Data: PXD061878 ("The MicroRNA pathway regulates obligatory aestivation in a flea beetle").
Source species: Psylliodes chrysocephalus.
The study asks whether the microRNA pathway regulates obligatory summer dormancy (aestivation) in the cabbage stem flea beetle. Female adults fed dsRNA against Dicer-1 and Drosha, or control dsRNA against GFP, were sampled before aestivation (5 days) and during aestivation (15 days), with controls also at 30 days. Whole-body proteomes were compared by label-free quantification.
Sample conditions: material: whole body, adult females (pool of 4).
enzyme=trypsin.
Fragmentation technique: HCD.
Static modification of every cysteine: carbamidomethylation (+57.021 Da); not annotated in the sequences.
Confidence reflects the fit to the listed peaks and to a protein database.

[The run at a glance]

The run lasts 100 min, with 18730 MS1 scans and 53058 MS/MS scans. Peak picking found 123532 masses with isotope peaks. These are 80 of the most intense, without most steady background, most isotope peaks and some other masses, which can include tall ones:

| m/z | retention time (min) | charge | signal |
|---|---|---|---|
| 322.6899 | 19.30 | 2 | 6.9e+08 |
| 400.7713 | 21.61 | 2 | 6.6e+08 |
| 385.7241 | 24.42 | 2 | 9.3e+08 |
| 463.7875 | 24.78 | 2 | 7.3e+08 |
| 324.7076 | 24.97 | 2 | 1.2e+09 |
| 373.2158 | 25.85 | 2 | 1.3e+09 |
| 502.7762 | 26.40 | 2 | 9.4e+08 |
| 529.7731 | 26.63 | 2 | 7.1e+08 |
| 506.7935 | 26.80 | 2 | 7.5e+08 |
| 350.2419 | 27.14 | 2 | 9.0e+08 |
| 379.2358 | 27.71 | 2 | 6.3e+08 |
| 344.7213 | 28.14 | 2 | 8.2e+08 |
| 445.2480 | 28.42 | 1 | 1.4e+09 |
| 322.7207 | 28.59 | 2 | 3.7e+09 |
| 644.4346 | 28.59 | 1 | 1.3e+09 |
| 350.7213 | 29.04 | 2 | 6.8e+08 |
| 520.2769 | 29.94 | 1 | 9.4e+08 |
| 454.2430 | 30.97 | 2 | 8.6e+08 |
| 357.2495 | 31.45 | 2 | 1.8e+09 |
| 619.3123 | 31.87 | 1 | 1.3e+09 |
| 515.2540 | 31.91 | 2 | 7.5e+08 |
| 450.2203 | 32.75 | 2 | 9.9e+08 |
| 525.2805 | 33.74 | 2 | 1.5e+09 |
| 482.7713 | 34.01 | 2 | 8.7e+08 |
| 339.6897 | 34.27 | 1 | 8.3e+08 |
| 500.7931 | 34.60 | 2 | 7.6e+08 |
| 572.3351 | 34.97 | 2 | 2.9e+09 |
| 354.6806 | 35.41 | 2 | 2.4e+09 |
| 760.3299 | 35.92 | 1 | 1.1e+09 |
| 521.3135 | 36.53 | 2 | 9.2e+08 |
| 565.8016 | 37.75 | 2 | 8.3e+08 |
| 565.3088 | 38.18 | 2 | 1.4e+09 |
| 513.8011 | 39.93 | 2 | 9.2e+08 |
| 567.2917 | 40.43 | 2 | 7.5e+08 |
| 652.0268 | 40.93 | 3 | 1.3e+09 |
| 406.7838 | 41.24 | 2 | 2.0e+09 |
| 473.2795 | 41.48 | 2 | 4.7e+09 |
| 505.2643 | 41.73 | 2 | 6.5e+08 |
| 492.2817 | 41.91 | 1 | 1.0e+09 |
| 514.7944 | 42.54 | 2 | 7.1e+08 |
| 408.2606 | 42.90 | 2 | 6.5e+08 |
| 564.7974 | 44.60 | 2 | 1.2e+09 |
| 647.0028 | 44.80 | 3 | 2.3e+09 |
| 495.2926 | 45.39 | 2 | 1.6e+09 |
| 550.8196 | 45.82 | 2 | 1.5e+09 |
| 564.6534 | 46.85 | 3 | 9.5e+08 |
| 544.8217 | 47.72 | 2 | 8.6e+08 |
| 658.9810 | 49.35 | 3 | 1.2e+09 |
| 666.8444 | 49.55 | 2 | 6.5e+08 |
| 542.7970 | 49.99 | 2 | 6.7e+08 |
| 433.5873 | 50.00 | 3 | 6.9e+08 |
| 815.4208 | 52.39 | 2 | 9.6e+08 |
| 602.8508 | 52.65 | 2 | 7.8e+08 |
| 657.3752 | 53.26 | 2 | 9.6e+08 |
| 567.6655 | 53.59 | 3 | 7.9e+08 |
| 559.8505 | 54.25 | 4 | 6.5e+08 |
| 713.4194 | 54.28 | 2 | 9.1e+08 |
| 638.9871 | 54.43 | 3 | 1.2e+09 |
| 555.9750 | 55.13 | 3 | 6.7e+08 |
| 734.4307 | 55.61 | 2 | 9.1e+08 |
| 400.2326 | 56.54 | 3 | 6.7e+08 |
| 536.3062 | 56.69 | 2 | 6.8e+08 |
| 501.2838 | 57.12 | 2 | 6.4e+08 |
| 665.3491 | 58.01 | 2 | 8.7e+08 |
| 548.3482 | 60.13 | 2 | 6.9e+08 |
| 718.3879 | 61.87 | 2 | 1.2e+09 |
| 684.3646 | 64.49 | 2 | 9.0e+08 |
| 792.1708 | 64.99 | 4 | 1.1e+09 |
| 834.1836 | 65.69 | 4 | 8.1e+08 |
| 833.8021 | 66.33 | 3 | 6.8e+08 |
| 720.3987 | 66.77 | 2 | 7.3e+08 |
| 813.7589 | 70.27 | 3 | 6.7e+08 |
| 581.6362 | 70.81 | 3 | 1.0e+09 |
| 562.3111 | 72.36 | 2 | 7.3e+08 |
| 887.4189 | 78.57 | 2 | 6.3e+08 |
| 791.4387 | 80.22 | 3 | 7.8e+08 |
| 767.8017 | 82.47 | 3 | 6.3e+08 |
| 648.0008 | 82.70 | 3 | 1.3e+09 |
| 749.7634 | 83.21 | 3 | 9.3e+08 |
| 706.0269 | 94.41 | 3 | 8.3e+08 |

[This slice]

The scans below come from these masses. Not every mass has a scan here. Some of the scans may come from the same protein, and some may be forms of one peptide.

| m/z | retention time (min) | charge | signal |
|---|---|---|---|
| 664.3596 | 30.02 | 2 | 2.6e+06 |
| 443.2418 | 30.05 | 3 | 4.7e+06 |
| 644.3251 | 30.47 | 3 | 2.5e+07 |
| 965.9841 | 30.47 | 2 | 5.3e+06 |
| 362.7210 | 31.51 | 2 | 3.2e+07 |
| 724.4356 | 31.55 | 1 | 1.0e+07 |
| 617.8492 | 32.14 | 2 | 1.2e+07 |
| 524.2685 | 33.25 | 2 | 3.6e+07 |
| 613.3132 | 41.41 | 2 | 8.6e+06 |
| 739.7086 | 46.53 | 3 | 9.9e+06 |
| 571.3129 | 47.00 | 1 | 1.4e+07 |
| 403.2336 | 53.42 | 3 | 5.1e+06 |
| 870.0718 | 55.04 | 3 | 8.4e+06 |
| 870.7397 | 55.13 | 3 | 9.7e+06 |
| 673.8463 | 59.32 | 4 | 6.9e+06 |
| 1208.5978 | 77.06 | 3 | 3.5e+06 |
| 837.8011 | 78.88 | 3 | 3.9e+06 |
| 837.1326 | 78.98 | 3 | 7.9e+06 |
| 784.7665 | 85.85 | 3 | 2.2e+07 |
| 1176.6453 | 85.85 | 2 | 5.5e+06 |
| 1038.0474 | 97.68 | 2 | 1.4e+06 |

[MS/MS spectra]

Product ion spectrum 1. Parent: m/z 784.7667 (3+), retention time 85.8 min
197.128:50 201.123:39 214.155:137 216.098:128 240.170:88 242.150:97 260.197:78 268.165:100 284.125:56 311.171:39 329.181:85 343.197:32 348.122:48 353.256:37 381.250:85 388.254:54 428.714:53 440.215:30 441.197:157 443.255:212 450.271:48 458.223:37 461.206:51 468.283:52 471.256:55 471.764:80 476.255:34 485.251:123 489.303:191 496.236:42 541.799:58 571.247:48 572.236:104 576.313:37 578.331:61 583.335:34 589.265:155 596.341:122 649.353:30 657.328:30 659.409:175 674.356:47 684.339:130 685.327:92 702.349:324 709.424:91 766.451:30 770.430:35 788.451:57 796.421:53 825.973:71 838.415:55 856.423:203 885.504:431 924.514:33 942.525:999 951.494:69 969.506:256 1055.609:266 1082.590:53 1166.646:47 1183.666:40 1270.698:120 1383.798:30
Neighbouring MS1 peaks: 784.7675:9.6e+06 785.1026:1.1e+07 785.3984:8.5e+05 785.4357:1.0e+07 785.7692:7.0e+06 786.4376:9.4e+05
Fragment annotation: y2 +LK = 260.197; y3 +Q = 388.254; y4 +T = 489.303; y6 +GI = 659.409; y7 +E = 788.451; y8 +P = 885.504; y8++ = 443.255; y9 +G = 942.525; y9++ = 471.764; y10 +L = 1055.609; y11 +Q = 1183.666; y12 +S = 1270.698; y16++ = 825.973; b2 +QI = 242.150; b3 +T = 343.197; b4 +D = 458.223; b5 +M = 589.265; b6 +L = 702.349; b8 +PG = 856.423; b9 +I = 969.506; b10 +L = 1082.590; y9-H2O = 924.514; y11-NH3 = 1166.646; y11-H2O++ = 583.335; b4-H2O = 440.215; b4-NH3 = 441.197; b5-NH3 = 572.236; b6-H2O = 684.339; b6-NH3 = 685.327; b8-H2O = 838.415; b9-H2O = 951.494; a2 = 214.155; a6 = 674.356; int LS = 201.123; int SQ = 216.098; int LPG = 268.165; int GPE = 284.125; int LSQ-H2O = 311.171; int LSQ = 329.181; int TDM = 348.122; int LPGI = 381.250; int ITDM = 461.206; int PGILS = 468.283; int PGILSQ = 596.341
Putative peptide: QITDMLPGILSQLGPEGITQLK
Confidence: confident, 99%

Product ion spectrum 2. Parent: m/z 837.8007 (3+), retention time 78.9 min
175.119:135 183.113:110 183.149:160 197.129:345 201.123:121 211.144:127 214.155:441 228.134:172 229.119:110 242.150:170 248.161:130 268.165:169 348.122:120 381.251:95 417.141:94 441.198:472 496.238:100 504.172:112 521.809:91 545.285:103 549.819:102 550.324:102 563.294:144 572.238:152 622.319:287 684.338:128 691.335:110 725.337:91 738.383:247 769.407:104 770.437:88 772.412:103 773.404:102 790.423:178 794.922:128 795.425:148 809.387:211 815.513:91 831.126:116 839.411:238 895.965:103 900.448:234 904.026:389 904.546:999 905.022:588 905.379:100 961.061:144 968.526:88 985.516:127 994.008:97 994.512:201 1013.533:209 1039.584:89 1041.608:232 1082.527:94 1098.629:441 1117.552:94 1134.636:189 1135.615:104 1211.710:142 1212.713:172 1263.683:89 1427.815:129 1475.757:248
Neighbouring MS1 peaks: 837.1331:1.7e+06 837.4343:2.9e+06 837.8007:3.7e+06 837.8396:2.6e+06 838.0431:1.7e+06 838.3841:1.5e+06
Fragment annotation: y1 +R = 175.119; y7 = 815.513; y9 +PE = 1041.608; y10 +G = 1098.629; y10++ = 549.819; y11 +L = 1211.710; y17++ = 904.026; b2 +QI = 242.150; b4-NH3 = 441.198; b5-NH3 = 572.238; b6-H2O = 684.338; a2 = 214.155; precursor-NH3+++ = 831.126; int LPG = 268.165; int TDM = 348.122; int LPGI = 381.251; y10++ 13C = 550.324; y11 13C = 1212.713
Putative peptide: QITDMLPGILSQLGPEGITQLKR isolated at M+3
Confidence: fairly confident, 90%

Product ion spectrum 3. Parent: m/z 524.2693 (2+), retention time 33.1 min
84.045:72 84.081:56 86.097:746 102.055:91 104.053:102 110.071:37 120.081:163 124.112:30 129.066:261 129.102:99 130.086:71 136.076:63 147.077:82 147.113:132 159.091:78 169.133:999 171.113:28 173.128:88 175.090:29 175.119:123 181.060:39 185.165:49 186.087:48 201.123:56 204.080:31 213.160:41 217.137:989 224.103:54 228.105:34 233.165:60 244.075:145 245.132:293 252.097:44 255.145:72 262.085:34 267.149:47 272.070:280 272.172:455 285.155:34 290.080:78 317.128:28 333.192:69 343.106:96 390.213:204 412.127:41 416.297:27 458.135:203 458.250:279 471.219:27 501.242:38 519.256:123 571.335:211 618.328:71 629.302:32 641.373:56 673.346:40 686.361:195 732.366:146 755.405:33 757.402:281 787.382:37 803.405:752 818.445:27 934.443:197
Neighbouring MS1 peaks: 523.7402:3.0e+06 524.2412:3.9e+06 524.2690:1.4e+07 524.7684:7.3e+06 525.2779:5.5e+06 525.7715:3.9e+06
Fragment annotation: y1 +K = 147.113; y2 +W = 333.192; y3 +G = 390.213; y4 +E = 519.256; y5 +V = 618.328; y6 +N = 732.366; y7 +A = 803.405; y8 +M = 934.443; b2 +LM = 245.132; y1-H2O = 129.102; y1-NH3 = 130.086; y4-H2O = 501.242; a2 = 217.137; int AN = 186.087; int ANV = 285.155; int MAN = 317.128; imm. E-H2O = 84.045; imm. K-NH3 = 84.081; imm. L/I = 86.097; imm. E = 102.055; imm. M = 104.053; imm. W = 159.091
Putative peptide: LMANVEGWK
Confidence: confident, 99%

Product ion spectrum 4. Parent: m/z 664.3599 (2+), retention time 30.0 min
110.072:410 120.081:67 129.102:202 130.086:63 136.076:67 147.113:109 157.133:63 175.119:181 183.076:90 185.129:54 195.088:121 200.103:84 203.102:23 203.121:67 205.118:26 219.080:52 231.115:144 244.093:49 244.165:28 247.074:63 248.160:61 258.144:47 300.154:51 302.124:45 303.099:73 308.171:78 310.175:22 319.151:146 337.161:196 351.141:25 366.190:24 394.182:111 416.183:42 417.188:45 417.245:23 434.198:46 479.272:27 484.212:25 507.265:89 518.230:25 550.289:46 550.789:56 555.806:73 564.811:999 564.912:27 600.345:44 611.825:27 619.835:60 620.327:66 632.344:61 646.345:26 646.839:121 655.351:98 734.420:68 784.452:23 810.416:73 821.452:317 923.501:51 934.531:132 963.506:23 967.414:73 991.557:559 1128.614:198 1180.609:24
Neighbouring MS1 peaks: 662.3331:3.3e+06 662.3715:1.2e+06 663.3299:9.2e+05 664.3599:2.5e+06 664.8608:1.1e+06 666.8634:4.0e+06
Fragment annotation: y1 +R = 175.119; y3 +IE = 417.245; y6 +AFV = 734.420; y7 +S = 821.452; y8 +I = 934.531; y9 +G = 991.557; y10 +H = 1128.614; y10++ = 564.811; b2 +AQ = 200.103; b3 +H = 337.161; b4 +G = 394.182; b5 +I = 507.265; y10-H2O++ = 555.806; y11-H2O++ = 619.835; y11-NH3++ = 620.327; b2-NH3 = 183.076; b3-H2O = 319.151; a4 = 366.190; a5 = 479.272; precursor-H2O++ = 655.351; int HG = 195.088; int GIS = 258.144; int HGI = 308.171; imm. H = 110.072; imm. F = 120.081
Putative peptide: AQHGISAFVIER
Confidence: confident, 99%

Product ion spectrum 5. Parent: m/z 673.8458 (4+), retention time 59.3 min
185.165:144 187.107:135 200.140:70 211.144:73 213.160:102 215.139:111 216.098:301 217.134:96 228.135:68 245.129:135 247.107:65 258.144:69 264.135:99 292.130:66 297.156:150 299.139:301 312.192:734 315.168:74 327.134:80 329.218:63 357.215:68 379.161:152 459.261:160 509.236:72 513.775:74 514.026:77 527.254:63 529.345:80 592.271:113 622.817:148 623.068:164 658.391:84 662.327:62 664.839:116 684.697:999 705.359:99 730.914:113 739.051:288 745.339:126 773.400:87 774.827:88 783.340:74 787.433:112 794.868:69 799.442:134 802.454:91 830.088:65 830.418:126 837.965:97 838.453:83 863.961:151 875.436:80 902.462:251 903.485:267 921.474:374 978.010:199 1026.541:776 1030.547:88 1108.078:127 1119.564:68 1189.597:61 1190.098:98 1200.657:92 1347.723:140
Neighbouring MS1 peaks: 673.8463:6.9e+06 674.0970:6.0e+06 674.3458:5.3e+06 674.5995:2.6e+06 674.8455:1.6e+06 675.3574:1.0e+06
Fragment annotation: y4 = 529.345; y5 +E = 658.391; y6 +E = 787.433; y7 +D = 902.462; y8 +K = 1030.547; y10 +GL = 1200.657; y11 +F = 1347.723; y12++ +I = 730.914; y13++ +H = 799.442; y14++ +E = 863.961; y15++ +D = 921.474; y16++ +I = 978.010; y17++ +P = 1026.541; y17+++ = 684.697; y18++ +Y = 1108.078; y18+++ = 739.051; y19++ +Y = 1189.597; b2 +VS = 187.107; b3 +Q = 315.168; b3-H2O = 297.156; int PI = 211.144; int SQ = 216.098; int QY-CO = 264.135; int QY = 292.130; int YY-CO = 299.139; int YY = 327.134; int LKD = 357.215; int SQY = 379.161; int PIDEH = 592.271; int PIDEHI = 705.359; y19++ 13C = 1190.098
Putative peptide: VSQYYPIDEHIFGLKDEEIQLR
Confidence: confident, 99%

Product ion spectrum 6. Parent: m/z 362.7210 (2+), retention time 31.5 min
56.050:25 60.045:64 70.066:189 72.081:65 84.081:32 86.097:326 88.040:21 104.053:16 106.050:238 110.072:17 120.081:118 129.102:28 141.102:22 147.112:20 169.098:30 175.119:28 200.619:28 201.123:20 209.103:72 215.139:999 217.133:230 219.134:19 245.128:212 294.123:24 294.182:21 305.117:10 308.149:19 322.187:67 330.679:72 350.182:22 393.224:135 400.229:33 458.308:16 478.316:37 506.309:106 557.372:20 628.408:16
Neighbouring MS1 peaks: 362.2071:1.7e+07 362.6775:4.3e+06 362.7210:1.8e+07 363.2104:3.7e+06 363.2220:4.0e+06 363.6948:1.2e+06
Fragment annotation: y1 +S = 106.050; y2 +L = 219.134; b2 +AH = 209.103; b3 +L = 322.187; b4 +A = 393.224; b5 +L = 506.309; y1-H2O = 88.040; y2-H2O = 201.123; a5 = 478.316; imm. S = 60.045; imm. L/I = 86.097; imm. H = 110.072
Putative peptide: AHLALLS
Confidence: confident, 98%

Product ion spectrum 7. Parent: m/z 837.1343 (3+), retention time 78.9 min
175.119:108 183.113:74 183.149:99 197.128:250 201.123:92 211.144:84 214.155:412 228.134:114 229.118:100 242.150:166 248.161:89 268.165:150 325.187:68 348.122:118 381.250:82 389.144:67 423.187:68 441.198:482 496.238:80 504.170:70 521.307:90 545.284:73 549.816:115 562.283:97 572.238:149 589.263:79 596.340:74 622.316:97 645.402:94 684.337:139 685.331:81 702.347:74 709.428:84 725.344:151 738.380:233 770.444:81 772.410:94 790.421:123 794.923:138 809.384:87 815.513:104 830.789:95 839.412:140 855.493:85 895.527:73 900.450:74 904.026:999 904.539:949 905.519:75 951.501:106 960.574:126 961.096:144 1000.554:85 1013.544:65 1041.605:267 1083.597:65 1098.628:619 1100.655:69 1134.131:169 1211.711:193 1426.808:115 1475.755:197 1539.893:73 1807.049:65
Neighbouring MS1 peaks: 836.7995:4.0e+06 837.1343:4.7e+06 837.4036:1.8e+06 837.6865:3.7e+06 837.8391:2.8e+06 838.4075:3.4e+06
Fragment annotation: y1 +R = 175.119; y5 = 645.402; y7 +GI = 815.513; y9 +PE = 1041.605; y9++ = 521.307; y10 +G = 1098.628; y10++ = 549.816; y11 +L = 1211.711; y13 +SQ = 1426.808; y14 +L = 1539.893; y14++ = 770.444; y16++ +GI = 855.493; y17 +P = 1807.049; y17++ = 904.026; y18++ +L = 960.574; y20++ +DM = 1083.597; y21++ +T = 1134.131; b2 +QI = 242.150; b5 +TDM = 589.263; b6 +L = 702.347; y17-NH3++ = 895.527; b3-H2O = 325.187; b4-NH3 = 441.198; b5-NH3 = 572.238; b6-H2O = 684.337; b6-NH3 = 685.331; b8-NH3 = 839.412; b9-H2O = 951.501; a2 = 214.155; precursor-H2O+++ = 830.789; int LS-H2O = 183.113; int LP-CO = 183.149; int LS = 201.123; int LP = 211.144; int LPG = 268.165; int TDM = 348.122; int LPGI = 381.250; int PGILSQ = 596.340
Putative peptide: QITDMLPGILSQLGPEGITQLKR isolated at M+1
Confidence: confident, 99%

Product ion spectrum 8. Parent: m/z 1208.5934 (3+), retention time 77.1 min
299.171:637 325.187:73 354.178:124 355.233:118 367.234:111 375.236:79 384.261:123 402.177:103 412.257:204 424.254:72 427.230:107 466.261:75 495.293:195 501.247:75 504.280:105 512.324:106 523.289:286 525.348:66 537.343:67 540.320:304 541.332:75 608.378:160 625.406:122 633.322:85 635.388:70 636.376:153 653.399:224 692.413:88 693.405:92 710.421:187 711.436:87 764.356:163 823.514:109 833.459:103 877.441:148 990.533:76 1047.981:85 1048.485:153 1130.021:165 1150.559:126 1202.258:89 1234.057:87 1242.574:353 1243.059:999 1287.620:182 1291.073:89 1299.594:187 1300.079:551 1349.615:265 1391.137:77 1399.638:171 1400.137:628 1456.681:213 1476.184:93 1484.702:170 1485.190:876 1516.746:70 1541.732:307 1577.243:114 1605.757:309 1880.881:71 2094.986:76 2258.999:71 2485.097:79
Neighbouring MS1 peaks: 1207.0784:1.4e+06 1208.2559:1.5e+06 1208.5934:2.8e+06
Fragment annotation: y3 +LSR = 375.236; y4 +E = 504.280; y5 +E = 633.322; y6 +M = 764.356; y7 +I = 877.441; y8 +I = 990.533; y9 +C = 1150.559; y10 +H = 1287.620; y19++ = 1047.981; y22++ +PEY = 1242.574; y23++ +N[Deamidated] = 1300.079; y24++ +V = 1349.615; y25++ +T = 1400.137; y26++ +I = 1456.681; y27++ +G = 1485.190; y28++ +L = 1541.732; y29++ +A = 1577.243; y30++ +G = 1605.757; b3 +LGQ = 299.171; b4 +L = 412.257; b6 +GA = 540.320; b7 +L = 653.399; b8 +G = 710.421; y22-NH3++ = 1234.057; y23-H2O++ = 1291.073; y25-H2O++ = 1391.137; y27-H2O++ = 1476.184; b6-NH3 = 523.289; b7-H2O = 635.388; b7-NH3 = 636.376; b8-H2O = 692.413; a4 = 384.261; a6 = 512.324; a7 = 625.406; precursor-NH3+++ = 1202.258; int LGAL = 355.233; y19++ 13C = 1048.485
Putative peptide: LGQLGALGITVN[Deamidated]PEYGGTGGSYLDHCIIMEELSR isolated at M+2
Confidence: fairly confident, 90%

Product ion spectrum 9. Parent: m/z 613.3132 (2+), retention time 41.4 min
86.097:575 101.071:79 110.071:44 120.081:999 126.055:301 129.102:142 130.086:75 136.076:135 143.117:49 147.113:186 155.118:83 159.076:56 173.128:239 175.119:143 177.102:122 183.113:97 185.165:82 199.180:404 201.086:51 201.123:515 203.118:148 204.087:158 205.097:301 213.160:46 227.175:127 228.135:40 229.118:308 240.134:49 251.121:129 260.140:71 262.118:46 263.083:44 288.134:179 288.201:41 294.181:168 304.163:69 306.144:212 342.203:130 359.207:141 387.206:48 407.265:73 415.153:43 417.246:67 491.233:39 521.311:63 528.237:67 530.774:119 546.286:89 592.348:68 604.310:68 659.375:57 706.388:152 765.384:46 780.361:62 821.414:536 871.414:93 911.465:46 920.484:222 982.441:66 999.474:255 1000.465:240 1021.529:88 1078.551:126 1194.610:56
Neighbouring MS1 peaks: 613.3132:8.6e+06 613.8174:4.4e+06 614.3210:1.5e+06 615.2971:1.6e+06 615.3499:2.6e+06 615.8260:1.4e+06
Fragment annotation: y1 +K = 147.113; y2 +F = 294.181; y3 +L = 407.265; y4 +N = 521.311; y5 +A = 592.348; y6 +N = 706.388; y7 +D = 821.414; y8 +V = 920.484; y9 +T = 1021.529; y10 +G = 1078.551; b2 +FG = 205.097; b3 +T = 306.144; y1-H2O = 129.102; y1-NH3 = 130.086; y10-H2O++ = 530.774; b3-H2O = 288.134; b4-H2O = 387.206; a2 = 177.102; precursor-H2O++ = 604.310; int GT = 159.076; int TV-CO = 173.128; int TV-H2O = 183.113; int TV = 201.123; int NL = 228.135; imm. L/I = 86.097; imm. F = 120.081
Putative peptide: FGTVDNANLFK
Confidence: confident, 99%

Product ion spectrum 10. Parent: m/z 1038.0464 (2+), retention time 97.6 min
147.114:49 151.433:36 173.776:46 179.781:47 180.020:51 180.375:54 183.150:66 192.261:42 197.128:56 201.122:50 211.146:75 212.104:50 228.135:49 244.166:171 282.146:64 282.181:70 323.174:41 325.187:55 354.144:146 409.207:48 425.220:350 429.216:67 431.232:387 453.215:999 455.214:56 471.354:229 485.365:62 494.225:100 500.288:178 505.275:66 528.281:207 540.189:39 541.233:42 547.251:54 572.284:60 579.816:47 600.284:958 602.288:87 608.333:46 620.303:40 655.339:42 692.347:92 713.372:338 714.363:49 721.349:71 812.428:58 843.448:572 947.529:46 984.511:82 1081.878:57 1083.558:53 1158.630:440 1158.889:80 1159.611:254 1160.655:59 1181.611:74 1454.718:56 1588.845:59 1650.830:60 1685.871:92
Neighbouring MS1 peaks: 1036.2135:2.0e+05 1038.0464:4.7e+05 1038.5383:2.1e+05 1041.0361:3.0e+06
Fragment annotation: -
Putative peptide: not identified

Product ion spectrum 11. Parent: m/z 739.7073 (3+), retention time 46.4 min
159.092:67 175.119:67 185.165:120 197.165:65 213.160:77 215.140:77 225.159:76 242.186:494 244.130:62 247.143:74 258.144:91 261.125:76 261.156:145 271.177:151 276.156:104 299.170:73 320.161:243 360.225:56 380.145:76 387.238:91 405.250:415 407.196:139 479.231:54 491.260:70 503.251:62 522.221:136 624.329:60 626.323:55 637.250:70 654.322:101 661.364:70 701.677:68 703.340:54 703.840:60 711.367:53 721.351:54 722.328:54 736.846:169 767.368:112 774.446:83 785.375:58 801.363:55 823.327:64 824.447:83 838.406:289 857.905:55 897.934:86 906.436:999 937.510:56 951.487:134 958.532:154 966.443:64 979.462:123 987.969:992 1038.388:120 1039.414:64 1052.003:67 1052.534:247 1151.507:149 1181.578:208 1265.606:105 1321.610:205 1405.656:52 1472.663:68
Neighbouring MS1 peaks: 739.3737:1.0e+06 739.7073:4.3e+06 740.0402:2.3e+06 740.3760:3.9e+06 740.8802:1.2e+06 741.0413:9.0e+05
Fragment annotation: -
Putative peptide: no reliable match

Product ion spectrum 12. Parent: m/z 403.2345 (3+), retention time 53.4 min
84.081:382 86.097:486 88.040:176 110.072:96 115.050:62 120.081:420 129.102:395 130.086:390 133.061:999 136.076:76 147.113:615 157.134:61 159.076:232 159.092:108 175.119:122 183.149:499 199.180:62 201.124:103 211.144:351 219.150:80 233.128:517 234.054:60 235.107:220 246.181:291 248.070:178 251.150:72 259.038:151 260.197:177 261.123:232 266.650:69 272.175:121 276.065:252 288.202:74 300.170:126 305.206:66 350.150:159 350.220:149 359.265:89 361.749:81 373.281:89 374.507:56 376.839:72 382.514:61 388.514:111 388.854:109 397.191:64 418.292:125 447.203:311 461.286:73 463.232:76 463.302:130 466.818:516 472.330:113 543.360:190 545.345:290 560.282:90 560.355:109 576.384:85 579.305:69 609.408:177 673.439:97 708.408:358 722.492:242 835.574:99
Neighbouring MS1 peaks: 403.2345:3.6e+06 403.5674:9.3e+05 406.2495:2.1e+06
Fragment annotation: y1 +K = 147.113; y2 +L = 260.197; y3 +I = 373.281; y5 +HV = 609.408; y5++ = 305.206; y6 +I = 722.492; y6++ = 361.749; y7 +L = 835.574; y7++ = 418.292; y8++ +P = 466.818; b2 +DC = 276.065; y1-H2O = 129.102; y1-NH3 = 130.086; a1 = 88.040; a2 = 248.070; int IHV = 350.220; int PLIH = 461.286; int LIHV = 463.302; int PLIHV = 560.355; int PLIHVI = 673.439; imm. K-NH3 = 84.081; imm. L/I = 86.097; imm. H = 110.072
Putative peptide: DCPLIHVILK
Confidence: confident, 99%

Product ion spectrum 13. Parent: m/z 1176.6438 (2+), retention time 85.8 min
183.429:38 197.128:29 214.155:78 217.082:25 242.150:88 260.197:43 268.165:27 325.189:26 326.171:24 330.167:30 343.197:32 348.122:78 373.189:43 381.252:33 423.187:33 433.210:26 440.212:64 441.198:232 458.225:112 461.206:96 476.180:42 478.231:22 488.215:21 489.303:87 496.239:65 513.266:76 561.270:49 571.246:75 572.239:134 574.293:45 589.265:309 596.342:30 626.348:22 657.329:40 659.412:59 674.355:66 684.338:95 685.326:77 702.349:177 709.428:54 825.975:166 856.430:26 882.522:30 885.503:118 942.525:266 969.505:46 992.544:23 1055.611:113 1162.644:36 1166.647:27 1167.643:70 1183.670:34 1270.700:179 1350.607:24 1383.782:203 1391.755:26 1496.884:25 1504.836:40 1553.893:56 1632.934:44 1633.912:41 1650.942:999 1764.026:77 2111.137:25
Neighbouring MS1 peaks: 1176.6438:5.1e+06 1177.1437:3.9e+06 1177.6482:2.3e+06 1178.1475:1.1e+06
Same neutral mass as scan 1, at another charge and at about the same time. Recurring here: that scan's y4, y6, y8, y9, y10, y11, y12 and y16++.
Fragment annotation: y2 +LK = 260.197; y4 +TQ = 489.303; y6 +GI = 659.412; y8 +PE = 885.503; y9 +G = 942.525; y10 +L = 1055.611; y11 +Q = 1183.670; y12 +S = 1270.700; y13 +L = 1383.782; y15 +GI = 1553.893; y16 +P = 1650.942; y16++ = 825.975; y17 +L = 1764.026; y17++ = 882.522; y20 +TDM = 2111.137; b2 +QI = 242.150; b3 +T = 343.197; b4 +D = 458.225; b5 +M = 589.265; b6 +L = 702.349; b8 +PG = 856.430; b9 +I = 969.505; y11-NH3 = 1166.647; y16-H2O = 1632.934; y16-NH3 = 1633.912; b3-H2O = 325.189; b3-NH3 = 326.171; b4-H2O = 440.212; b4-NH3 = 441.198; b5-NH3 = 572.239; b6-H2O = 684.338; b6-NH3 = 685.326; a2 = 214.155; a5 = 561.270; a6 = 674.355; precursor-H2O++ = 1167.643; int TD = 217.082; int LPG = 268.165; int ITD = 330.167; int TDM = 348.122; int LPGI = 381.252; int ITDM = 461.206; int PGILSQ = 596.342
Putative peptide: QITDMLPGILSQLGPEGITQLK
Confidence: confident, 99%

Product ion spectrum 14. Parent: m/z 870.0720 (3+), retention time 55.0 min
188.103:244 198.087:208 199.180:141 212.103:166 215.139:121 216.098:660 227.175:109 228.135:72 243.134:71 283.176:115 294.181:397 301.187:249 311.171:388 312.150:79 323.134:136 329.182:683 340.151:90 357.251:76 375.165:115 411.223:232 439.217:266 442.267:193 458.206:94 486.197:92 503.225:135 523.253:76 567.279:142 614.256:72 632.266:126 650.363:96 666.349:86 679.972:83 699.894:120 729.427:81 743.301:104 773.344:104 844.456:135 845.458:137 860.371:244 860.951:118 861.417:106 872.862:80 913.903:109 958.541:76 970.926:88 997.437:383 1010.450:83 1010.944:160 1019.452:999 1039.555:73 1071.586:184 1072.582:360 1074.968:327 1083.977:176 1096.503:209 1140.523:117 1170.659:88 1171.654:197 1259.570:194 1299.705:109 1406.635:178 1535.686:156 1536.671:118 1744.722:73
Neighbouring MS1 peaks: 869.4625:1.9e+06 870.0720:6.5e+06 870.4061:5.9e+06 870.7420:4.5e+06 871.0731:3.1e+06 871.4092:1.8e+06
Fragment annotation: y2 +FK = 294.181; y4 +ND = 523.253; y6 +SY = 773.344; y7 +S = 860.371; y8 +H = 997.437; y9 +V = 1096.503; y10 +Y = 1259.570; y11 +F = 1406.635; y12 +E = 1535.686; y14++ +YQ = 913.903; y15++ +N = 970.926; y16++ +P = 1019.452; y17++ +E = 1083.977; y18++ +I = 1140.523; b2 +NT = 216.098; b3 +L = 329.182; b4 +I = 442.267; y16-H2O++ = 1010.450; y16-NH3++ = 1010.944; y17-H2O++ = 1074.968; b2-H2O = 198.087; b3-H2O = 311.171; a2 = 188.103; a3 = 301.187; int LI-CO = 199.180; int PN = 212.103; int TL = 215.139; int LI = 227.175; int IE = 243.134; int PNY = 375.165; int PNYQ = 503.225; int PNYQE = 632.266
Putative peptide: NTLIEPNYQEFYVHSSYNDFK
Confidence: confident, 99%

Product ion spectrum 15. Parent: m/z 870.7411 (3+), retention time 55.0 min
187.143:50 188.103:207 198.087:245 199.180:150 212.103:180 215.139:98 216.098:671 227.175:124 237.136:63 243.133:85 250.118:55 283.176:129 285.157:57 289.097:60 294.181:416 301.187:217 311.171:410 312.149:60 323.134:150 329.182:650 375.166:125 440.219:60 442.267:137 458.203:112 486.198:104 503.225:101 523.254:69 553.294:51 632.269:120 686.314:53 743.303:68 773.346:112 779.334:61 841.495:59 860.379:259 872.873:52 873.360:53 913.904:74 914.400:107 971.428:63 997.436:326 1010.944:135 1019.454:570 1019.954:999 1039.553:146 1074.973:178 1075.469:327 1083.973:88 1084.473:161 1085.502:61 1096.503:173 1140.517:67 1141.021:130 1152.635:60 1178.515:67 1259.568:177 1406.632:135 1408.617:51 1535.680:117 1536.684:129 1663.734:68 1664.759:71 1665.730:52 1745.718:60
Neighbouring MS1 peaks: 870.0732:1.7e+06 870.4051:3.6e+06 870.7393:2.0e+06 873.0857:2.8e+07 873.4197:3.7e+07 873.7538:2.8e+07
Fragment annotation: y2 +FK = 294.181; y4 +ND = 523.254; y5 +Y = 686.314; y6 +S = 773.346; y7 +S = 860.379; y8 +H = 997.436; y9 +V = 1096.503; y10 +Y = 1259.568; y11 +F = 1406.632; y12 +E = 1535.680; y13 +Q = 1663.734; y14++ +Y = 913.904; y16++ +PN = 1019.454; y17++ +E = 1083.973; y18++ +I = 1140.517; b2 +NT = 216.098; b3 +L = 329.182; b4 +I = 442.267; y16-NH3++ = 1010.944; y17-H2O++ = 1074.973; y17-NH3++ = 1075.469; b2-H2O = 198.087; b3-H2O = 311.171; b5-H2O = 553.294; a2 = 188.103; a3 = 301.187; int TL-CO = 187.143; int LI-CO = 199.180; int PN = 212.103; int TL = 215.139; int LI = 227.175; int VH = 237.136; int IE = 243.133; int PNY = 375.166; int PNYQ = 503.225; int PNYQE = 632.269; int PNYQEF = 779.334; y14++ 13C = 914.400; y16++ 13C = 1019.954; y17++ 13C = 1084.473; y18++ 13C = 1141.021; y12 13C = 1536.684
Putative peptide: NTLIEPNYQEFYVHSSYNDFK isolated at M+2
Confidence: confident, 99%

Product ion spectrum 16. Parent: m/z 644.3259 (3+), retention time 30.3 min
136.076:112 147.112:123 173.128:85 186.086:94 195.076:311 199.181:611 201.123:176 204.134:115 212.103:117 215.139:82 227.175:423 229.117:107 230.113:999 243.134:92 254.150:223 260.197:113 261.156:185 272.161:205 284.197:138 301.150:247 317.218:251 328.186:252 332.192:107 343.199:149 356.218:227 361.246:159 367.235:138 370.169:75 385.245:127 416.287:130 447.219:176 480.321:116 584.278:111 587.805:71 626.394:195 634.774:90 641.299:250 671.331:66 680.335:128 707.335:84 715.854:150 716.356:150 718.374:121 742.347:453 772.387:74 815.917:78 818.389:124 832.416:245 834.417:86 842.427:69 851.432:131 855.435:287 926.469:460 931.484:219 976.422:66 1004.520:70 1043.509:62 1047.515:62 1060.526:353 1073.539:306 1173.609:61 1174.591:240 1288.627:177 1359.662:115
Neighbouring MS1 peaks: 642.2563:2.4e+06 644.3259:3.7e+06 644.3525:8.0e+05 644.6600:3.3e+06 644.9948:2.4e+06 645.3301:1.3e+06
Fragment annotation: y1 +K = 147.112; y2 +N = 261.156; y4 +GE = 447.219; y5 +H = 584.278; y6 +G = 641.299; y7 +T = 742.347; y8 +I = 855.435; y9 +A = 926.469; y10 +F = 1073.539; y11 +T = 1174.591; y12 +N = 1288.627; y13 +A = 1359.662; y13++ = 680.335; y14++ +A = 715.854; y16++ +SL = 815.917; y17++ +A = 851.432; b2 +TQ = 230.113; b3 +A = 301.150; y13-H2O++ = 671.331; y14-NH3++ = 707.335; y17-H2O++ = 842.427; b2-H2O = 212.103; b4-H2O = 370.169; int SL-CO = 173.128; int AN = 186.086; int SL = 201.123; int IT = 215.139; int ASL-H2O = 254.150; int ASL = 272.161; int ASLA = 343.199; y14++ 13C = 716.356
Putative peptide: TQASLAANTFAITGHGENK
Confidence: confident, 99%

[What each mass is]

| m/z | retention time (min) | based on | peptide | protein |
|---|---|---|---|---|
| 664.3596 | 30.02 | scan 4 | AQHGISAFVIER | Isovaleryl-CoA dehydrogenase, mitochondrial (A0A9P0G5R0) |
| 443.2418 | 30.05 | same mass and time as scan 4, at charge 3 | AQHGISAFVIER | Isovaleryl-CoA dehydrogenase, mitochondrial (A0A9P0G5R0) |
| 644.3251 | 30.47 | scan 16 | TQASLAANTFAITGHGENK | Transcription factor BTF3 (A0A9P0GMB0) |
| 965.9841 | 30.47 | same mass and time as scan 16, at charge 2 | TQASLAANTFAITGHGENK | Transcription factor BTF3 (A0A9P0GMB0) |
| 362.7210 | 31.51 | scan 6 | AHLALLS | NADH dehydrogenase [ubiquinone] 1 alpha subcomplex subunit 13 (A0A9P0CHZ6) |
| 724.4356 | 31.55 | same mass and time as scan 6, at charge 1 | AHLALLS | NADH dehydrogenase [ubiquinone] 1 alpha subcomplex subunit 13 (A0A9P0CHZ6) |
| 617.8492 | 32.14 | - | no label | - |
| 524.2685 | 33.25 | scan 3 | LMANVEGWK | NADH dehydrogenase [ubiquinone] 1 alpha subcomplex subunit 13 (A0A9P0CHZ6) |
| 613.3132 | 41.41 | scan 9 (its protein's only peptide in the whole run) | FGTVDNANLFK | Ran-specific GTPase-activating protein (A0A9P0GJS2) (rests on one peptide) |
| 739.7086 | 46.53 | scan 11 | no label | - |
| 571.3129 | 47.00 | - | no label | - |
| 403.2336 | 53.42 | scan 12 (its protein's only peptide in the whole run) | DCPLIHVILK | Rho-GAP domain-containing protein (A0A9P0GKH1) (rests on one peptide) |
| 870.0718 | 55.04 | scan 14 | NTLIEPNYQEFYVHSSYNDFK | NADH dehydrogenase [ubiquinone] 1 alpha subcomplex subunit 13 (A0A9P0CHZ6) |
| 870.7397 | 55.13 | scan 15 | NTLIEPNYQEFYVHSSYNDFK isolated at M+2 | NADH dehydrogenase [ubiquinone] 1 alpha subcomplex subunit 13 (A0A9P0CHZ6) |
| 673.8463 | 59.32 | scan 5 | VSQYYPIDEHIFGLKDEEIQLR | Isovaleryl-CoA dehydrogenase, mitochondrial (A0A9P0G5R0) |
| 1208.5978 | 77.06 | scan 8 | LGQLGALGITVN[Deamidated]PEYGGTGGSYLDHCIIMEELSR isolated at M+2 | Isovaleryl-CoA dehydrogenase, mitochondrial (A0A9P0G5R0) |
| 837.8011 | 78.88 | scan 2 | QITDMLPGILSQLGPEGITQLKR isolated at M+3 | Transcription factor BTF3 (A0A9P0GMB0) |
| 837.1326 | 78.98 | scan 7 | QITDMLPGILSQLGPEGITQLKR isolated at M+1 | Transcription factor BTF3 (A0A9P0GMB0) |
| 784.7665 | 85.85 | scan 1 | QITDMLPGILSQLGPEGITQLK | Transcription factor BTF3 (A0A9P0GMB0) |
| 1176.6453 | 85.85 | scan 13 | QITDMLPGILSQLGPEGITQLK | Transcription factor BTF3 (A0A9P0GMB0) |
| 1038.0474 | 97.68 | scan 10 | no label | - |

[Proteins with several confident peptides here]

- Scans 1, 2, 7, 13 and 16: 3 peptides of Transcription factor BTF3 (PSYICH_LOCUS15410, A0A9P0GMB0). These scans cover residues 74-115 of its 163 residues.
- Scans 3, 6, 14 and 15: 3 peptides of NADH dehydrogenase [ubiquinone] 1 alpha subcomplex subunit 13 (PSYICH_LOCUS1500, A0A9P0CHZ6). These scans cover residues 98-106, 122-142 and 145-151 of its 151 residues.
- Scans 4, 5 and 8: 3 peptides of Isovaleryl-CoA dehydrogenase, mitochondrial (PSYICH_LOCUS4367, A0A9P0G5R0). These scans cover residues 23-44, 78-111 and 212-223 of its 417 residues.